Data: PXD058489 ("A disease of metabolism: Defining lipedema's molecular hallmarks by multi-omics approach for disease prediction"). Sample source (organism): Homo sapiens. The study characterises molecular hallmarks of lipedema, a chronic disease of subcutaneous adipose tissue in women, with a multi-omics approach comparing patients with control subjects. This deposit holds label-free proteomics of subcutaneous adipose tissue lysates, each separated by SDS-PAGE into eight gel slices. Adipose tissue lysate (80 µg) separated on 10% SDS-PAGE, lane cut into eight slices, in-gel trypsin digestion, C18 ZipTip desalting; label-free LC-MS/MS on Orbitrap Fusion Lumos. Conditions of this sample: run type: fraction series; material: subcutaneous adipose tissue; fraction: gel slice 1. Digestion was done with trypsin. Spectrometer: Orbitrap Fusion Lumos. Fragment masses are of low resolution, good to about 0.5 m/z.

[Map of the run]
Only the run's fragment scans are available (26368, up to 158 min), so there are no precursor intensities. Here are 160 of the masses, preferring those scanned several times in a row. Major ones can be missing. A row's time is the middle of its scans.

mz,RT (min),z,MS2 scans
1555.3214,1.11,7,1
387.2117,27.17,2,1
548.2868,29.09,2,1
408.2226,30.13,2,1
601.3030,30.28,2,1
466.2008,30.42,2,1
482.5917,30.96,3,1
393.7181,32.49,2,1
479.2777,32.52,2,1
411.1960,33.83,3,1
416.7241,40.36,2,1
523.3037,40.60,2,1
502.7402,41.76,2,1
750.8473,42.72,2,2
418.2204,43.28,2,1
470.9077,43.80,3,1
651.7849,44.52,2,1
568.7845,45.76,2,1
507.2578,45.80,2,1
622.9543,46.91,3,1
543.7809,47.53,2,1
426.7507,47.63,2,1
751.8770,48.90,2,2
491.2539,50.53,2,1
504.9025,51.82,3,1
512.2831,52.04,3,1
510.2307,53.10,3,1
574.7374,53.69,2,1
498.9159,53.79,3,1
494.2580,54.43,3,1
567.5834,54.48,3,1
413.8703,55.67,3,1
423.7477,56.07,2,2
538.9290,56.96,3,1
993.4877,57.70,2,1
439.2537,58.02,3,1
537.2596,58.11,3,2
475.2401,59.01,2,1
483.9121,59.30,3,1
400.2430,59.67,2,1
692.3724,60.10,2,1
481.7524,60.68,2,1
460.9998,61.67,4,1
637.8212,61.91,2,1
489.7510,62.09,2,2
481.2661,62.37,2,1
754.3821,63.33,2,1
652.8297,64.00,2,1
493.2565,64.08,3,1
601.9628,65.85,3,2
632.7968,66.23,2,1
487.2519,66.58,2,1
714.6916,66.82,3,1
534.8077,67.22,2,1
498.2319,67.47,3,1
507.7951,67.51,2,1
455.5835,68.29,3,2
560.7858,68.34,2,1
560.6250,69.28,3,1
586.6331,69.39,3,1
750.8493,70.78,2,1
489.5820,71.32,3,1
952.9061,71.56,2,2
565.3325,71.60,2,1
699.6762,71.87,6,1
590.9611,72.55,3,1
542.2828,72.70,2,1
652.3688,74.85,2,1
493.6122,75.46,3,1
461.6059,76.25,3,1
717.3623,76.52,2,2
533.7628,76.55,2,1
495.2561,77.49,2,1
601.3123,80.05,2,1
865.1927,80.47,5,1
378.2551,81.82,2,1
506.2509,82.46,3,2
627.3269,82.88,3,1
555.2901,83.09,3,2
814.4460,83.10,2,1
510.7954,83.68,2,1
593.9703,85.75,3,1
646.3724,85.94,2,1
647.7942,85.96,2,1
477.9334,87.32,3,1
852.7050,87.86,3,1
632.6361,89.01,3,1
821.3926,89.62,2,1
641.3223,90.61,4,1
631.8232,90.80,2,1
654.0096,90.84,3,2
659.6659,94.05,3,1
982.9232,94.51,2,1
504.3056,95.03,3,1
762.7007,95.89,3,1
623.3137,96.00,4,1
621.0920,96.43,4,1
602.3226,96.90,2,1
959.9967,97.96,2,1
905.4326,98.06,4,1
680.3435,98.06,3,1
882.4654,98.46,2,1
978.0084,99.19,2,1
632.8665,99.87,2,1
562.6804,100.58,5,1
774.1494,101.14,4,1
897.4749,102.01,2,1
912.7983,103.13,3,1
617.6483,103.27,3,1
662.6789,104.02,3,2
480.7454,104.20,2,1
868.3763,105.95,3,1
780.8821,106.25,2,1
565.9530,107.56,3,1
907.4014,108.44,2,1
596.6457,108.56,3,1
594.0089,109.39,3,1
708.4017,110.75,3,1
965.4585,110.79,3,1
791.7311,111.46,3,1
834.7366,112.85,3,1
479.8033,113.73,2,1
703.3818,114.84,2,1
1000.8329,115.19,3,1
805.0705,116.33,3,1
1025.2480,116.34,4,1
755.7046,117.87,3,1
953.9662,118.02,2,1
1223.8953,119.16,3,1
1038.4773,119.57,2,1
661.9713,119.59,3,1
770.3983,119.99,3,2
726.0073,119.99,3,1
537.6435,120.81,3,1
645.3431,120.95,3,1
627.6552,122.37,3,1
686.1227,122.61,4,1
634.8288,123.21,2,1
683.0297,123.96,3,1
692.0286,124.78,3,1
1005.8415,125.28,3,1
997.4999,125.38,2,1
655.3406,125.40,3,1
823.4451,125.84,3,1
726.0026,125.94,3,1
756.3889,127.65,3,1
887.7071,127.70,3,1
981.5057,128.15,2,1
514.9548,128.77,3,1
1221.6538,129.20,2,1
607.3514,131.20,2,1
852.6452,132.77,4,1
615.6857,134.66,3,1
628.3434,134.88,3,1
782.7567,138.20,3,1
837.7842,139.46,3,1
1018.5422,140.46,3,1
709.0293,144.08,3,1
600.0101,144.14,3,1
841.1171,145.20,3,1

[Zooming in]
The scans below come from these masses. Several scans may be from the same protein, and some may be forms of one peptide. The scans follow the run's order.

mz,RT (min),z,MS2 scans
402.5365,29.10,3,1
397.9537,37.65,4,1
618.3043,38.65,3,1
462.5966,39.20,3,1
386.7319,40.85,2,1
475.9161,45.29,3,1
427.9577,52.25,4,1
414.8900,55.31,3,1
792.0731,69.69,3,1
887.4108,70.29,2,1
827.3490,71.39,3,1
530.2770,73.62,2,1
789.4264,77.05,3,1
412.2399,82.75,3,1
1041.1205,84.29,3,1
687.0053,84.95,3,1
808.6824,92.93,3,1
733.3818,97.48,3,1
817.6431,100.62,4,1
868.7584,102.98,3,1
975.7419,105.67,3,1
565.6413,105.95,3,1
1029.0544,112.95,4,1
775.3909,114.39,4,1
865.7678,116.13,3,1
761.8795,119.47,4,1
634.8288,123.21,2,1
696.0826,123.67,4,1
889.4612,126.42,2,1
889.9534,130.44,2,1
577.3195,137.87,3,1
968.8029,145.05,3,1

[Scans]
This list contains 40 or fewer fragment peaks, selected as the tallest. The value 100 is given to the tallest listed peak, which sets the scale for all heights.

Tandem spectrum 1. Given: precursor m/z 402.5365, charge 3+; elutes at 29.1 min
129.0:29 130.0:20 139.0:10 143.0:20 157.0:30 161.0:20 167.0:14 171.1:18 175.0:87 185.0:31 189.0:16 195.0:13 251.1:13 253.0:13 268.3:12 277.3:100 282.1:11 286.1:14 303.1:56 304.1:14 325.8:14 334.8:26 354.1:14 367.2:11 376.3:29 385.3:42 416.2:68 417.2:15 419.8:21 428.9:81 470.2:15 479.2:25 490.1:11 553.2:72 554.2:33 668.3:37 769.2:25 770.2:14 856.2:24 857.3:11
Peptide matches:
1. M[Oxidation]TTSTDHLKR (firm)
Source protein: Integrin alpha-1 (ITGA1, P56199)
Ion assignments:
175.0	y1
303.1	y2
416.2	y3
553.2	y4
277.3	y4^2
668.3	y5
334.8	y5^2
769.2	y6
385.3	y6^2
428.9	y7^2
479.2	y8^2
157.0	y1-H2O
376.3	y6-H2O^2
419.8	y7-H2O^2
470.2	y8-H2O^2
286.1	y2-NH3 or y7^3
417.2	y3 13C
554.2	y4 13C
770.2	y6 13C

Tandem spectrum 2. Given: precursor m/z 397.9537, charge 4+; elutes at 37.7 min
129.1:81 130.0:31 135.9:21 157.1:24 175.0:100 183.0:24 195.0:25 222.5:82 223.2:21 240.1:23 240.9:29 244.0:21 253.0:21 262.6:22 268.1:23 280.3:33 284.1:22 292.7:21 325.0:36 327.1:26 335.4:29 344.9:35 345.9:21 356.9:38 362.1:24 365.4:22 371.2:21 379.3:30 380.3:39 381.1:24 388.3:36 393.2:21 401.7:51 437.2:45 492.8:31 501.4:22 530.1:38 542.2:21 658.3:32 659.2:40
Peptide matches:
1. LKESEEANEDLRR (firm)
Source protein: Golgin subfamily B member 1 (GOLGB1, Q14789)
Ion assignments:
175.0	y1
280.3	y4^2
344.9	y5^2
401.7	y6^2
437.2	y7^2
371.2	b3
157.1	y1-H2O
492.8	y12^3 or y8-H2O^2

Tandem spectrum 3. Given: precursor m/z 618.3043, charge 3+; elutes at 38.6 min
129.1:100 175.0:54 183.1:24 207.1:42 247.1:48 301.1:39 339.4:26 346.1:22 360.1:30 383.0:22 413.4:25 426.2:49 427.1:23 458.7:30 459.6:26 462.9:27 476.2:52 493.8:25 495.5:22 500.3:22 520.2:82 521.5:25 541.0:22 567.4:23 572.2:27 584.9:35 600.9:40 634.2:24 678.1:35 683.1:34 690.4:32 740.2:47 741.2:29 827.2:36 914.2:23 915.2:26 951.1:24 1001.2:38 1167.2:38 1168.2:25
Peptide matches:
1. KVM[Oxidation]VIVTDGESHDNHR (firm)
Source protein: Integrin alpha-1 (ITGA1, P56199)
Ion assignments:
175.0	y1
426.2	y3
541.0	y4
678.1	y5
383.0	y6^2
951.1	y8
476.2	y8^2
1167.2	y10
634.2	y11^2
690.4	y12^2
740.2	y13^2
493.8	y13^3
1168.2	y10 13C

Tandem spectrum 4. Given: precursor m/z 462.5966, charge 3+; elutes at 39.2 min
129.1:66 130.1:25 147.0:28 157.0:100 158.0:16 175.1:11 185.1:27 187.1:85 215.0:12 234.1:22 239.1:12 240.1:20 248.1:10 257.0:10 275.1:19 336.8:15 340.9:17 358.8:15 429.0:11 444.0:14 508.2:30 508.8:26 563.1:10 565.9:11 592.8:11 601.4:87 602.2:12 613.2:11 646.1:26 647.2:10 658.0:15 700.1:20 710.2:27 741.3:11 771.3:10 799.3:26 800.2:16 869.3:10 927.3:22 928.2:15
Peptide matches:
1. KQISEQLNALNK (firm)
Source protein: Microtubule-actin cross-linking factor 1, isoforms 1/2/3/4/5 (MACF1, Q9UPN3)
Ion assignments:
147.0	y1
336.8	y6^2
508.8	y9^2
257.0	b2
239.1	b2-H2O
240.1	b2-NH3
129.1	y1-H2O or b2^2

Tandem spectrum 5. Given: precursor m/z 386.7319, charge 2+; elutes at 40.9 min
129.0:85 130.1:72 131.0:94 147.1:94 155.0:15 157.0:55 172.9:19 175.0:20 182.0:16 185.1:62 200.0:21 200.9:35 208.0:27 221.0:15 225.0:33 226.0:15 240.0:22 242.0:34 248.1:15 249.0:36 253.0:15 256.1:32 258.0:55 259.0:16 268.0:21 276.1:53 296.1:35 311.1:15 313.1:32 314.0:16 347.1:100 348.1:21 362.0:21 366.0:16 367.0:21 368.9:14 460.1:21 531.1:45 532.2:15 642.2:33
Peptide matches:
1. LQAIAEK (good)
Ion assignments:
147.1	y1
276.1	y2
347.1	y3
460.1	y4
531.1	y5
242.0	b2
313.1	b3
129.0	y1-H2O
225.0	b2-NH3
296.1	b3-NH3
532.2	y5 13C

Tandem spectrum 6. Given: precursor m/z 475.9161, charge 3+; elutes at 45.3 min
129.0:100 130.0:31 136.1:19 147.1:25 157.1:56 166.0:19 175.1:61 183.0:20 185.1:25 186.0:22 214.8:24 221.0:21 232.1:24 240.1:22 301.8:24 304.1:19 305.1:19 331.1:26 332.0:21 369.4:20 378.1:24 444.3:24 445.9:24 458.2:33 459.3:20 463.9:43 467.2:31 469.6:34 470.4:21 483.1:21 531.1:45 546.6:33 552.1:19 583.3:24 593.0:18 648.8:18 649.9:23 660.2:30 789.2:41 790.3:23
Peptide matches:
1. KLEEHEESLVGR (firm)
Source protein: Golgin subfamily B member 1 (GOLGB1, Q14789)
Ion assignments:
175.1	y1
232.1	y2
331.1	y3
444.3	y4
531.1	y5
660.2	y6
789.2	y7
463.9	y8^2
593.0	y10^2
157.1	y1-H2O
790.3	y7 13C

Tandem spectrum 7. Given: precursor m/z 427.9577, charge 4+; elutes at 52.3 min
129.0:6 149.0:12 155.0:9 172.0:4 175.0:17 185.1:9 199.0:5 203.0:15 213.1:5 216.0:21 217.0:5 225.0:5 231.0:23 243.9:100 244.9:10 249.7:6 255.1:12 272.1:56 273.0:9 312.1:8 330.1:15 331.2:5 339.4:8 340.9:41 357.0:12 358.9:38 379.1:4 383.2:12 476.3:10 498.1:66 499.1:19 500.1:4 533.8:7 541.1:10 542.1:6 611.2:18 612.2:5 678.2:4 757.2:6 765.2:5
Relative to scan 3, this peptide measures about 144.09 Da lighter. Shared peaks include that scan's y1, y4, y5, y6^2 and y8^2.
Peptide matches:
1. VMVIVTDGESHDNHR (firm)
Source protein: Integrin alpha-1 (ITGA1, P56199)
Ion assignments:
175.0	y1
312.1	y2
541.1	y4
678.2	y5
765.2	y6
383.2	y6^2
476.3	y8^2
533.8	y9^2
231.0	b2
330.1	b3
213.1	b2-H2O
203.0	a2

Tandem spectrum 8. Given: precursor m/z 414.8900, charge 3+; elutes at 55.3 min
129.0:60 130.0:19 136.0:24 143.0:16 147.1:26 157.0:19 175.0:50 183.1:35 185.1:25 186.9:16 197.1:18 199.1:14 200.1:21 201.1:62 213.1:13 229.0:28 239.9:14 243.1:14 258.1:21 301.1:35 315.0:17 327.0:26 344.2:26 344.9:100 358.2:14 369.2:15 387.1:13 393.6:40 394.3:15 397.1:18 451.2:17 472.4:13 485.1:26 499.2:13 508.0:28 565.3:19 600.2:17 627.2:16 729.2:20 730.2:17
Peptide matches:
1. LDLDAAGAGAGRR (firm)
Source protein: Sialoadhesin (SIGLEC1, Q9BZZ2)
Ion assignments:
175.0	y1
358.2	y8^2
393.6	y9^2
451.2	y10^2
508.0	y11^2
565.3	y12^2
229.0	b2
201.1	a2

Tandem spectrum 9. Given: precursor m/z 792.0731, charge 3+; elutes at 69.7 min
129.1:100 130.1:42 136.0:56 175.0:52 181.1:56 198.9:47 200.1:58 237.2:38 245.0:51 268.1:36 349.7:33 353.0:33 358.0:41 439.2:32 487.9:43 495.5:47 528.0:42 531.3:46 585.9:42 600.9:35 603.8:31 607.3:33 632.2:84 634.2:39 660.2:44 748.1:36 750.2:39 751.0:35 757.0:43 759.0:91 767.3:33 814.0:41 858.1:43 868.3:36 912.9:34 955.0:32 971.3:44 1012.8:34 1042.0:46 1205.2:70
Peptide matches: not identified

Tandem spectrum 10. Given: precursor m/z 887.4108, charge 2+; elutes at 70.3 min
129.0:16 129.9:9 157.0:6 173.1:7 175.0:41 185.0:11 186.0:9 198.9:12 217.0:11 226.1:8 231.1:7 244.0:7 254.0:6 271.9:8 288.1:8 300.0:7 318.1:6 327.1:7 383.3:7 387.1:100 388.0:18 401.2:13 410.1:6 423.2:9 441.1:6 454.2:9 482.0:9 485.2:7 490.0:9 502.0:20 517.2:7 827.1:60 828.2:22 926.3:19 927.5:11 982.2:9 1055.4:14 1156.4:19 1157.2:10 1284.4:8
Peptide matches:
1. TTSEAQTEVPLDDPDR (firm)
Source protein: ATP-binding cassette sub-family C member 6 (ABCC6, O95255)
Ion assignments:
387.1	y3
502.0	y4
827.1	y7
926.3	y8
1055.4	y9
1156.4	y10
1284.4	y11
490.0	b5
157.0	y1-H2O
485.2	y4-NH3
185.0	b2-H2O
271.9	b3-H2O
175.0	y1 or a2
388.0	y3 13C
828.2	y7 13C
927.5	y8 13C
1157.2	y10 13C

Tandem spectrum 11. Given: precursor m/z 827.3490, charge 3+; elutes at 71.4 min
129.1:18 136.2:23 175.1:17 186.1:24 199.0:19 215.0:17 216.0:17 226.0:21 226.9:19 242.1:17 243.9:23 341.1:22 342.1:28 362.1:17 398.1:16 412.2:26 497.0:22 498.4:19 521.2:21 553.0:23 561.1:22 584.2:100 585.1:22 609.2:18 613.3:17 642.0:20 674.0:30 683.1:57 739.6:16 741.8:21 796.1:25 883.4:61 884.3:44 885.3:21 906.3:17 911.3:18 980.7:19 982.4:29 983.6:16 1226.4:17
Peptide matches: unidentified

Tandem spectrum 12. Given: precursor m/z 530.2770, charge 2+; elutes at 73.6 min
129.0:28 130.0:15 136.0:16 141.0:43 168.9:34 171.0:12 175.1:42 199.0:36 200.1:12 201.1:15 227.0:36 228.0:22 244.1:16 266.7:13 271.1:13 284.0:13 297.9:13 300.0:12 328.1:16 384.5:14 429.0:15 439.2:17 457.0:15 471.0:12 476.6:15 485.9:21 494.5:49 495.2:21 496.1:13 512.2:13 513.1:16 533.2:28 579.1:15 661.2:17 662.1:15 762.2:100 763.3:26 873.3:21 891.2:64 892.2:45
Peptide matches:
1. APETEPFLR (good)
Source protein: ATP-binding cassette sub-family C member 6 (ABCC6, O95255)
Ion assignments:
175.1	y1
266.7	y4^2
661.2	y5
762.2	y6
891.2	y7
494.5	y8^2
168.9	b2
297.9	b3
271.1	y2-NH3
873.3	y7-H2O
141.0	a2
763.3	y6 13C
892.2	y7 13C

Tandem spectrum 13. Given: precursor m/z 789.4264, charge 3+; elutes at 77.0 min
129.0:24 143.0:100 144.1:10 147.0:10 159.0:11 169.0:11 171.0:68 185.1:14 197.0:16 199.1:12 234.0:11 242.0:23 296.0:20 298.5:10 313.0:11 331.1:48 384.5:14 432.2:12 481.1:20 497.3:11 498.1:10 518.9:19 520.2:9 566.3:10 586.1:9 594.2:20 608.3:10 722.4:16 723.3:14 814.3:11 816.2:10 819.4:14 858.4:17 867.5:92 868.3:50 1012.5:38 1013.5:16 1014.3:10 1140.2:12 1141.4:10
Peptide matches:
1. GIASTSDPPTANIKPTPVVSTPSK at M+1 (good)
Source protein: Nucleoprotein TPR (TPR, P12270)
Ion assignments:
147.0	y1
234.0	y2
331.1	y3
432.2	y4
814.3	y8
1012.5	y10
819.4	y16^2
867.5	y17^2
171.0	b2
242.0	b3
129.0	y1-H2O
313.0	y3-H2O
858.4	y17-H2O^2
143.0	a2
1013.5	y10 13C

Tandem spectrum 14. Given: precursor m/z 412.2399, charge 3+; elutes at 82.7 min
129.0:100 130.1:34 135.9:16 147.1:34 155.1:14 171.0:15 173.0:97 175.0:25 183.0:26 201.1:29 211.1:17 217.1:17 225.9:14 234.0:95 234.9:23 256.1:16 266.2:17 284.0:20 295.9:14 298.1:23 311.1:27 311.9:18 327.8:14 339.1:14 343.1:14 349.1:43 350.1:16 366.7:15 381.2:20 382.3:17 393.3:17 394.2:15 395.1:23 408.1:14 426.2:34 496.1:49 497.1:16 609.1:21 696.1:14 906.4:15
Peptide matches:
1. TVKPLSLFDSK (firm)
Source protein: Rab3 GTPase-activating protein non-catalytic subunit (RAB3GAP2, Q9H2M9)
Ion assignments:
147.1	y1
234.0	y2
349.1	y3
175.0	y3^2
496.1	y4
609.1	y5
696.1	y6
906.4	y8
201.1	b2
426.2	b4
129.0	y1-H2O
217.1	y2-NH3
183.0	b2-H2O
311.1	b3-H2O
173.0	a2
497.1	y4 13C

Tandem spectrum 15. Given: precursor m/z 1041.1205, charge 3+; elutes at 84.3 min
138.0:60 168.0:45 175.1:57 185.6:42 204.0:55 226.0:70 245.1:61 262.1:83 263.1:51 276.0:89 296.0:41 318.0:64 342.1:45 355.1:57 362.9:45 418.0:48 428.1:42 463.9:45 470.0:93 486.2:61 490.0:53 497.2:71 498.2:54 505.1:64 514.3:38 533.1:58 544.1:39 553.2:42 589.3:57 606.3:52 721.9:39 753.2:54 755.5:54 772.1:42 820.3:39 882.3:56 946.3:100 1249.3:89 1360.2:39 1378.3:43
Peptide matches:
1. STFQSVVSESPQEDSAEDTSGAEM[Oxidation]TSGVSR (good)
Source protein: Synemin (SYNM, O15061)
Ion assignments:
175.1	y1
262.1	y2
418.0	y4
505.1	y5
606.3	y6
753.2	y7
882.3	y8
721.9	y14^2
463.9	b4

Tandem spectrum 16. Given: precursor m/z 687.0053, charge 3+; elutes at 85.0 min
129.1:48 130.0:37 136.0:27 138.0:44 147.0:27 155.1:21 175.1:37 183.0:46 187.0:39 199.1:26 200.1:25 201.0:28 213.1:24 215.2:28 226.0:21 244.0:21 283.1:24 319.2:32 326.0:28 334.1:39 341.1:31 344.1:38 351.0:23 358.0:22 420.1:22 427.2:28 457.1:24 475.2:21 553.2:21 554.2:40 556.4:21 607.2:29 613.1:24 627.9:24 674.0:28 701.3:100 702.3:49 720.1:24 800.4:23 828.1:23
Peptide matches:
1. AM[Oxidation]DPQDLQNTEVPIATTAK (good)
Source protein: Rab3 GTPase-activating protein non-catalytic subunit (RAB3GAP2, Q9H2M9)
Ion assignments:
147.0	y1
319.2	y3
420.1	y4
701.3	y7
800.4	y8
334.1	b3
674.0	b6
129.1	y1-H2O
627.9	y12-H2O^2
201.0	y2-NH3 or b2-H2O
702.3	y7 13C

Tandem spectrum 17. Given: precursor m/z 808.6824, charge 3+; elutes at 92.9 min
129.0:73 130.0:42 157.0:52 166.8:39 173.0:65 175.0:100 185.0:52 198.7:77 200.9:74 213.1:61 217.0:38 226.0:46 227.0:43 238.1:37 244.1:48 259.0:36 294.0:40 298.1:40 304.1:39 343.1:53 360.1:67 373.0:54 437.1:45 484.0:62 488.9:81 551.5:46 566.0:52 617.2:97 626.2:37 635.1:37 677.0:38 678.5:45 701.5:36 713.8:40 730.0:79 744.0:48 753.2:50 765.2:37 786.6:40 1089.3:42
Peptide matches:
1. ETVGDLEAMNEM[Oxidation]NDELQENAR (tentative)
2. ETVGDLEAM[Oxidation]NEMNDELQENAR (tentative)
Source protein: Dynactin subunit 1 (DCTN1, Q14203)
Ion assignments, assuming the first:
175.0	y1
360.1	y3
488.9	y4
617.2	y5
730.0	y6
744.0	b7
157.0	y1-H2O

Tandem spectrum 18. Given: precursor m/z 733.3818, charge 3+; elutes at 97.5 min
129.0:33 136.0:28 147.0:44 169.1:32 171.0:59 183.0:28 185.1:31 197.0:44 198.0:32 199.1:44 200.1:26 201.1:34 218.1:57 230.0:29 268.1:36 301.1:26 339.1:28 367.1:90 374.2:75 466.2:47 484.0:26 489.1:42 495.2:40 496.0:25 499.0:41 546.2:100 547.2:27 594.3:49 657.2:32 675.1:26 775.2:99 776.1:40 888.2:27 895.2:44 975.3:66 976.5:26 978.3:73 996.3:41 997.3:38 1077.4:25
Peptide matches:
1. VPVAVQGEDTVQSLTQGDGVAK (firm)
Source protein: Complement C3 (C3, P01024)
Ion assignments:
147.0	y1
218.1	y2
374.2	y4
489.1	y5
546.2	y6
775.2	y8
888.2	y9
975.3	y10
197.0	b2
367.1	b4
466.2	b5
594.3	b6
895.2	b9
996.3	b10
129.0	y1-H2O
1077.4	b11-H2O
169.1	a2
268.1	a3
339.1	a4
547.2	y6 13C
776.1	y8 13C

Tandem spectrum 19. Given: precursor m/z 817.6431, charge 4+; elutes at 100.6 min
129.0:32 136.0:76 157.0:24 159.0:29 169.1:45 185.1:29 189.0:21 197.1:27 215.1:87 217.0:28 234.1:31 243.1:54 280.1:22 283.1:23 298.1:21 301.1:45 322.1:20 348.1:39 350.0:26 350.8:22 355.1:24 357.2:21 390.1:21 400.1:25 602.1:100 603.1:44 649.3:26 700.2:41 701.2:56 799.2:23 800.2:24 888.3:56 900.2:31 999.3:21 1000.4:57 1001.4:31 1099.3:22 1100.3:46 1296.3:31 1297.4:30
Peptide matches:
1. LESEETM[Oxidation]VLEAHDAQGDVPVTVTVHDFPGK at M+1 (good)
Source protein: Complement C3 (C3, P01024)
Ion assignments:
301.1	y3
700.2	y6
799.2	y7
400.1	y7^2
900.2	y8
999.3	y9
1100.3	y10
1296.3	y12
243.1	b2
129.0	y1-H2O
283.1	y3-H2O
215.1	a2
1297.4	y12 13C

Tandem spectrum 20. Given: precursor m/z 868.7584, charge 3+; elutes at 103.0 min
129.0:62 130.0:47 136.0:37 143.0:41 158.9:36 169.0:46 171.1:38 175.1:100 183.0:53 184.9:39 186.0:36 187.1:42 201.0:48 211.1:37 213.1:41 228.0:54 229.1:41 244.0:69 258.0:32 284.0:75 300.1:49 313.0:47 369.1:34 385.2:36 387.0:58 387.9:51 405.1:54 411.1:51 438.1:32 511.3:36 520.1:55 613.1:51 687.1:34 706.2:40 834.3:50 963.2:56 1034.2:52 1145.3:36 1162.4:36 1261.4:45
Peptide matches:
1. STINESDIAILGEVQAEKADDTER (good)
Source protein: ABC-type organic anion transporter ABCA8 (ABCA8, O94911)
Ion assignments:
175.1	y1
405.1	y3
520.1	y4
706.2	y6
834.3	y7
963.2	y8
1162.4	y10
1261.4	y11
284.0	b3-H2O

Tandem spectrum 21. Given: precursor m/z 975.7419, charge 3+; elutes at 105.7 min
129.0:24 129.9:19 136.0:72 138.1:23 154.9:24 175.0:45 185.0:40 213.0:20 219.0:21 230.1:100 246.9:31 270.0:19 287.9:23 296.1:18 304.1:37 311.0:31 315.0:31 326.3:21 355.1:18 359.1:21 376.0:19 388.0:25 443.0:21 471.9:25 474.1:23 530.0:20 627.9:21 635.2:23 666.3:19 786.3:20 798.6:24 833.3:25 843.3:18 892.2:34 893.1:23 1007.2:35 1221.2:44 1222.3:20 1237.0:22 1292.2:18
Peptide matches:
1. YM[Oxidation]EEM[Oxidation]ADTADAIEMATLDKEMAEER (fair)
2. YM[Oxidation]EEMADTADAIEM[Oxidation]ATLDKEMAEER (speculative)
Source protein: Dynactin subunit 1 (DCTN1, Q14203)
Ion assignments, assuming the first:
175.0	y1
304.1	y2
635.2	y5
892.2	y7
1007.2	y8
833.3	y14^2
786.3	y21^3
311.0	b2
136.0	imm. Y
893.1	y7 13C

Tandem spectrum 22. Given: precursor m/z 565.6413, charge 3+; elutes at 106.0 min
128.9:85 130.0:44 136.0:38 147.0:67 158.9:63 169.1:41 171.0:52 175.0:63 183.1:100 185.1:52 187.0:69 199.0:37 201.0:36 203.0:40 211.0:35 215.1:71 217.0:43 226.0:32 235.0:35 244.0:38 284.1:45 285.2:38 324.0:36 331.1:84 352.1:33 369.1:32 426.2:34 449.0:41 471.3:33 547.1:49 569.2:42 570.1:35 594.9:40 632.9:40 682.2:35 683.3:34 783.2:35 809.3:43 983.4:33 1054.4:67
Peptide matches:
1. VDSEPLASLTLHLGSR (firm)
Source protein: Sialoadhesin (SIGLEC1, Q9BZZ2)
Ion assignments:
175.0	y1
569.2	y5
682.2	y6
783.2	y7
449.0	y8^2
983.4	y9
1054.4	y10
632.9	y12^2
215.1	b2
187.0	a2

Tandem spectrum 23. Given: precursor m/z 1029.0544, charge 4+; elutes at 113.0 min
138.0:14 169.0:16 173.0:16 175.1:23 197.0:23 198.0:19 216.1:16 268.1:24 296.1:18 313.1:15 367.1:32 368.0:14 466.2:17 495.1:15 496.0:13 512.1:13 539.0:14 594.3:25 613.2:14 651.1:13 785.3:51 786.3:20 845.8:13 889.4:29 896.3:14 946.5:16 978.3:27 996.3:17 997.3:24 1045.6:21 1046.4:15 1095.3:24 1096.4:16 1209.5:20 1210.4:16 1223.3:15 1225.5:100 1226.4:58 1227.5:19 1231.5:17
Peptide matches: not identified

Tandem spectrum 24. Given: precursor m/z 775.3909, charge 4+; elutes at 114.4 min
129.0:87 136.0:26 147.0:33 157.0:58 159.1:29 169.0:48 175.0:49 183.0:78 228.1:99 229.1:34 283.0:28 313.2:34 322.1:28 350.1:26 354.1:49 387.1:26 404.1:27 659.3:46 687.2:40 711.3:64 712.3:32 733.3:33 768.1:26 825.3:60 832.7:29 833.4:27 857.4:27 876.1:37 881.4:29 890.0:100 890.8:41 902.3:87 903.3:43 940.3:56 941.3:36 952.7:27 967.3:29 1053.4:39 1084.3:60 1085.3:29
Peptide matches:
1. FM[Oxidation]EHIITYHEFAENPGLIDNPNLVIR (good)
Source protein: Phosphatidate phosphatase LPIN2 (LPIN2, Q92539)
Ion assignments:
175.0	y1
387.1	y3
711.3	y6
825.3	y7
940.3	y8
1053.4	y9
659.3	b10^2
768.1	b12^2
832.7	b13^2
890.0	b14^2
967.3	b16^2
881.4	b14-NH3^2 or b14-H2O^2
136.0	imm. Y
712.3	y6 13C
941.3	y8 13C

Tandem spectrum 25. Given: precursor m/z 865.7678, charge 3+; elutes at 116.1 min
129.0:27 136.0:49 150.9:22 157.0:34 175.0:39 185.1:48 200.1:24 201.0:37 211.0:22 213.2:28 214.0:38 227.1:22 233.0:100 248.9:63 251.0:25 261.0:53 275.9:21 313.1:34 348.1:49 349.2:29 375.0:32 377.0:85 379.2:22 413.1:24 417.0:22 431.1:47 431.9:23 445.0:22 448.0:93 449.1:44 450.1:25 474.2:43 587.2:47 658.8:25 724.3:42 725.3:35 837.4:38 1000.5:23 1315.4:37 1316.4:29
Peptide matches:
1. TM[Oxidation]QALPYSTVGN[Deamidated]SNNYLHLSVLR (speculative)
2. TM[Oxidation]QALPYSTVGNSNN[Deamidated]YLHLSVLR (speculative)
3. TM[Oxidation]QALPYSTVGNSN[Deamidated]NYLHLSVLR (speculative)
Source protein: Complement C3 (C3, P01024), if the peptide is right
Ion assignments, assuming the first:
175.0	y1
474.2	y4
587.2	y5
724.3	y6
837.4	y7
1000.5	y8
1315.4	y11
658.8	y11^2
248.9	b2
377.0	b3
448.0	b4
157.0	y1-H2O
136.0	imm. Y
1316.4	y11 13C

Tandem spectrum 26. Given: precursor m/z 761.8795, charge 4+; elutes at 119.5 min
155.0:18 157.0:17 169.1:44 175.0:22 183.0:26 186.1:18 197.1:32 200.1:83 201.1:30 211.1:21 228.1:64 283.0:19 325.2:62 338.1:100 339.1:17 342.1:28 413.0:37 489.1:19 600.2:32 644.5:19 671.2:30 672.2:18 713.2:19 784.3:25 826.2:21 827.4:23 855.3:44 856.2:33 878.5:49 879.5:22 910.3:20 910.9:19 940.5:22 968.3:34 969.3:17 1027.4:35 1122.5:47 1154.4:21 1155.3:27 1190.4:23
Peptide matches:
1. NLNAPVQPFEDPEHM[Oxidation]KNVIALAFDYR (good)
Source protein: Prolow-density lipoprotein receptor-related protein 1 (LRP1, Q07954)
Ion assignments:
175.0	y1
338.1	y2
600.2	y4
671.2	y5
784.3	y6
855.3	y7
910.3	y15^2
1154.4	y19^2
228.1	b2
342.1	b3
413.0	b4
157.0	y1-H2O
211.1	b2-NH3
200.1	a2
968.3	y8 or y16^2

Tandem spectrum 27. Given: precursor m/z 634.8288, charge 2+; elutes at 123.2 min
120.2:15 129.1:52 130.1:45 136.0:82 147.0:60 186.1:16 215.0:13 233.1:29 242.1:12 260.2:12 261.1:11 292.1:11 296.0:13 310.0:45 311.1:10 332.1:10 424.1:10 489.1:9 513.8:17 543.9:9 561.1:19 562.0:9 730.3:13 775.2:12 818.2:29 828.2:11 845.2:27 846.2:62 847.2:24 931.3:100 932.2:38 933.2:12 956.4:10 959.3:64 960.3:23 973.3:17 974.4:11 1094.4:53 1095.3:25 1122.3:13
Peptide matches:
1. KMQQAGMALYK (firm)
Source protein: N-alpha-acetyltransferase 25, NatB auxiliary subunit (NAA25, Q14CX7)
Ion assignments:
147.0	y1
310.0	y2
775.2	b7
846.2	b8
959.3	b9
1122.3	b10
129.1	y1-H2O
292.1	y2-H2O
242.1	b2-H2O
828.2	b8-H2O
818.2	a8
136.0	imm. Y
847.2	b8 13C
960.3	b9 13C

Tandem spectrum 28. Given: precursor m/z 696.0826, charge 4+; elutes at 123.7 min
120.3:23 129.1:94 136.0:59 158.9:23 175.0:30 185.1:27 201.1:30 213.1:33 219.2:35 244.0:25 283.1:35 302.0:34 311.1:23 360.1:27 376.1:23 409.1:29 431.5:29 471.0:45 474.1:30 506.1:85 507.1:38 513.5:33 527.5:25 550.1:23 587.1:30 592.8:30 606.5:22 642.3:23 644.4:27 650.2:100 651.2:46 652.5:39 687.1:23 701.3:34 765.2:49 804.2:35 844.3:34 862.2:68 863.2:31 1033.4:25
Peptide matches:
1. YFKPGM[Oxidation]PFDLM[Oxidation]VFVTNPDGSPAYR (good)
Source protein: Complement C3 (C3, P01024)
Ion assignments:
175.0	y1
409.1	y3
506.1	y4
650.2	y6
765.2	y7
862.2	y8
431.5	y8^2
311.1	b2
550.1	b9^2
283.1	a2
136.0	imm. Y
507.1	y4 13C
651.2	y6 13C
863.2	y8 13C

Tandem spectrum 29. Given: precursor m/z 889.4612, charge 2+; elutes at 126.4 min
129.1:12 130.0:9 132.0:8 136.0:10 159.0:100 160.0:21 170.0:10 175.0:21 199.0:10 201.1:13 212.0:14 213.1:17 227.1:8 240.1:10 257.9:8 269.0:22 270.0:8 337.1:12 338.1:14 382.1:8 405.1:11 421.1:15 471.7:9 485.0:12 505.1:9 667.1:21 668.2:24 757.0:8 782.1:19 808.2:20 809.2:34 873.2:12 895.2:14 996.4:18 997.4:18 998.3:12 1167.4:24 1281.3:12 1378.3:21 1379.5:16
Peptide matches:
1. ITWPNGLTLDYVTER (good)
Source protein: Prolow-density lipoprotein receptor-related protein 1 (LRP1, Q07954)
Ion assignments:
175.0	y1
405.1	y3
667.1	y5
895.2	y7
782.1	y6 or b7
996.4	y8 or b9
136.0	imm. Y
159.0	imm. W

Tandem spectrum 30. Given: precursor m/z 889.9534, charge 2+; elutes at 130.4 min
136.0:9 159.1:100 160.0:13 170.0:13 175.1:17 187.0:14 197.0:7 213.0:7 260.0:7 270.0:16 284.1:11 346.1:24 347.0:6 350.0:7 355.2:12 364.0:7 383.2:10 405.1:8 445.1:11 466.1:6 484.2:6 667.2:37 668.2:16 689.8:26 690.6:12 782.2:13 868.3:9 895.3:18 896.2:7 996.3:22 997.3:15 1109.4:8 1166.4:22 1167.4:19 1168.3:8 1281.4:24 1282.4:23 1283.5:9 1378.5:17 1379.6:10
Relative to scan 29, the neutral mass is about 0.98 Da heavier. Recurring here: scan 29's y1, y3, y5 and y7.
Peptide matches:
1. ITWPN[Deamidated]GLTLDYVTER (good)
Source protein: Prolow-density lipoprotein receptor-related protein 1 (LRP1, Q07954)
Ion assignments:
175.1	y1
405.1	y3
667.2	y5
782.2	y6
895.3	y7
996.3	y8
1109.4	y9
1166.4	y10
1281.4	y11
1378.5	y12
689.8	y12^2
197.0	b2-H2O
187.0	a2
136.0	imm. Y
159.1	imm. W
668.2	y5 13C
896.2	y7 13C
1167.4	y10 13C
1282.4	y11 13C
1379.6	y12 13C

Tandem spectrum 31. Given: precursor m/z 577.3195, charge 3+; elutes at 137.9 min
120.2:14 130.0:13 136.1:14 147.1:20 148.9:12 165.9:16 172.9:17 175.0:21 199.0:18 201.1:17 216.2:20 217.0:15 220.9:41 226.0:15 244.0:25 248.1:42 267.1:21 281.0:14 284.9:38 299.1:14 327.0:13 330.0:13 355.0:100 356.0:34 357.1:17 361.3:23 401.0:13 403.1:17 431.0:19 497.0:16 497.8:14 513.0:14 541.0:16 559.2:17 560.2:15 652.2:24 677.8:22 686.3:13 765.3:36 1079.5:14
Peptide matches:
1. NEIFFSNILHNILR (firm)
Source protein: Aminopeptidase Q (LVRN, Q6Q4G3)
Ion assignments:
175.0	y1
201.1	y3^2
652.2	y5
765.3	y6
497.0	y8^2
1079.5	y9
244.0	b2
226.0	b2-H2O

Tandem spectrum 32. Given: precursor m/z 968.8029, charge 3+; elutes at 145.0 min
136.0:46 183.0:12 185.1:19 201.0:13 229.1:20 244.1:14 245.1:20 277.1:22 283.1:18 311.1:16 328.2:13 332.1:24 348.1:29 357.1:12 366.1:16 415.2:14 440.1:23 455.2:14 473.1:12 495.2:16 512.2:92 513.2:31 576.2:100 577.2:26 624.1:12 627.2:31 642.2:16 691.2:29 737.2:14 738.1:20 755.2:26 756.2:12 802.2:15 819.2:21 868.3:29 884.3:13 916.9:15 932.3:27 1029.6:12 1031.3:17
Peptide matches:
1. TTYFEIFTAGAGTGEVEVVIQDPM[Oxidation]GQK (good)
Source protein: Filamin-A (FLNA, P21333)
Ion assignments:
332.1	y3
576.2	y5
691.2	y6
819.2	y7
932.3	y8
1031.3	y9
366.1	b3
642.2	b5
755.2	b6
802.2	y7-NH3
348.1	b3-H2O
624.1	b5-H2O
737.2	b6-H2O
884.3	b7-H2O
136.0	imm. Y
577.2	y5 13C
756.2	b6 13C

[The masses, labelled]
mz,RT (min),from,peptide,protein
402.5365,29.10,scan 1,M[Oxidation]TTSTDHLKR,ITGA1
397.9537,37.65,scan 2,LKESEEANEDLRR,GOLGB1
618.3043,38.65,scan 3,KVM[Oxidation]VIVTDGESHDNHR,ITGA1
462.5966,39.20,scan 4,KQISEQLNALNK,MACF1
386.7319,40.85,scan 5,LQAIAEK,-
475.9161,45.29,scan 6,KLEEHEESLVGR,GOLGB1
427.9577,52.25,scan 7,VMVIVTDGESHDNHR,ITGA1
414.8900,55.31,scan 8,LDLDAAGAGAGRR,SIGLEC1
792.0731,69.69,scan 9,unassigned,-
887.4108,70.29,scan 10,TTSEAQTEVPLDDPDR,ABCC6
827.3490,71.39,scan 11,unassigned,-
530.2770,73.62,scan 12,APETEPFLR,ABCC6
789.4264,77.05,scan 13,GIASTSDPPTANIKPTPVVSTPSK at M+1,TPR
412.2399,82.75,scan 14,TVKPLSLFDSK,RAB3GAP2
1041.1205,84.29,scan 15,STFQSVVSESPQEDSAEDTSGAEM[Oxidation]TSGVSR,SYNM
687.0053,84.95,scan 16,AM[Oxidation]DPQDLQNTEVPIATTAK,RAB3GAP2
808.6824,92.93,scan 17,ETVGDLEAMNEM[Oxidation]NDELQENAR (site uncertain),DCTN1
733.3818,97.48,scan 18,VPVAVQGEDTVQSLTQGDGVAK,C3
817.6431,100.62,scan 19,LESEETM[Oxidation]VLEAHDAQGDVPVTVTVHDFPGK at M+1,C3
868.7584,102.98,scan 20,STINESDIAILGEVQAEKADDTER,ABCA8
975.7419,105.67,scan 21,YM[Oxidation]EEM[Oxidation]ADTADAIEMATLDKEMAEER (site uncertain),DCTN1
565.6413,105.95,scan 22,VDSEPLASLTLHLGSR,SIGLEC1
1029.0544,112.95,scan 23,unassigned,-
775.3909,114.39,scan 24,FM[Oxidation]EHIITYHEFAENPGLIDNPNLVIR,LPIN2
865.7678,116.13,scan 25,TM[Oxidation]QALPYSTVGN[Deamidated]SNNYLHLSVLR (only a guess),"C3, if the peptide is right"
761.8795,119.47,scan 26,NLNAPVQPFEDPEHM[Oxidation]KNVIALAFDYR,LRP1
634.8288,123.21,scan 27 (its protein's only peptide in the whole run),KMQQAGMALYK,NAA25 (rests on one peptide)
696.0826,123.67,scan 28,YFKPGM[Oxidation]PFDLM[Oxidation]VFVTNPDGSPAYR,C3
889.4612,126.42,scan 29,ITWPNGLTLDYVTER,LRP1
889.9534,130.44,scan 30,ITWPN[Deamidated]GLTLDYVTER,LRP1
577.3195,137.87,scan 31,NEIFFSNILHNILR,LVRN
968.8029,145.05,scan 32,TTYFEIFTAGAGTGEVEVVIQDPM[Oxidation]GQK,FLNA

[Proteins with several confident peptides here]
- Scans 1, 3 and 7: 3 peptides of Integrin alpha-1 (ITGA1, P56199). These scans cover residues 274-289 and 1047-1056 of its 1179 residues.
- Scans 2 and 6: 2 peptides of Golgin subfamily B member 1 (GOLGB1, Q14789). These scans cover residues 260-271 and 2576-2588 of its 3259 residues.
- Scans 8 and 22: 2 peptides of Sialoadhesin (SIGLEC1, Q9BZZ2). These scans cover residues 607-619 and 1556-1571 of its 1709 residues.
- Scans 10 and 12: 2 peptides of ATP-binding cassette sub-family C member 6 (ABCC6, O95255). These scans cover residues 282-290 and 900-915 of its 1503 residues.
- Scans 14 and 16: 2 peptides of Rab3 GTPase-activating protein non-catalytic subunit (RAB3GAP2, Q9H2M9). These scans cover residues 1175-1185 and 1341-1359 of its 1393 residues.
- Scans 17 and 21: 2 peptides of Dynactin subunit 1 (DCTN1, Q14203). These scans cover residues 293-317 and 459-479 of its 1278 residues.
- Scans 18, 19 and 28: 3 peptides of Complement C3 (C3, P01024). These scans cover residues 36-65 and 363-408 of its 1663 residues. Scan 25 may belong here too.
- Scans 26, 29 and 30: 2 peptides of Prolow-density lipoprotein receptor-related protein 1 (LRP1, Q07954). These scans cover residues 2219-2244 and 3188-3202 of its 4544 residues.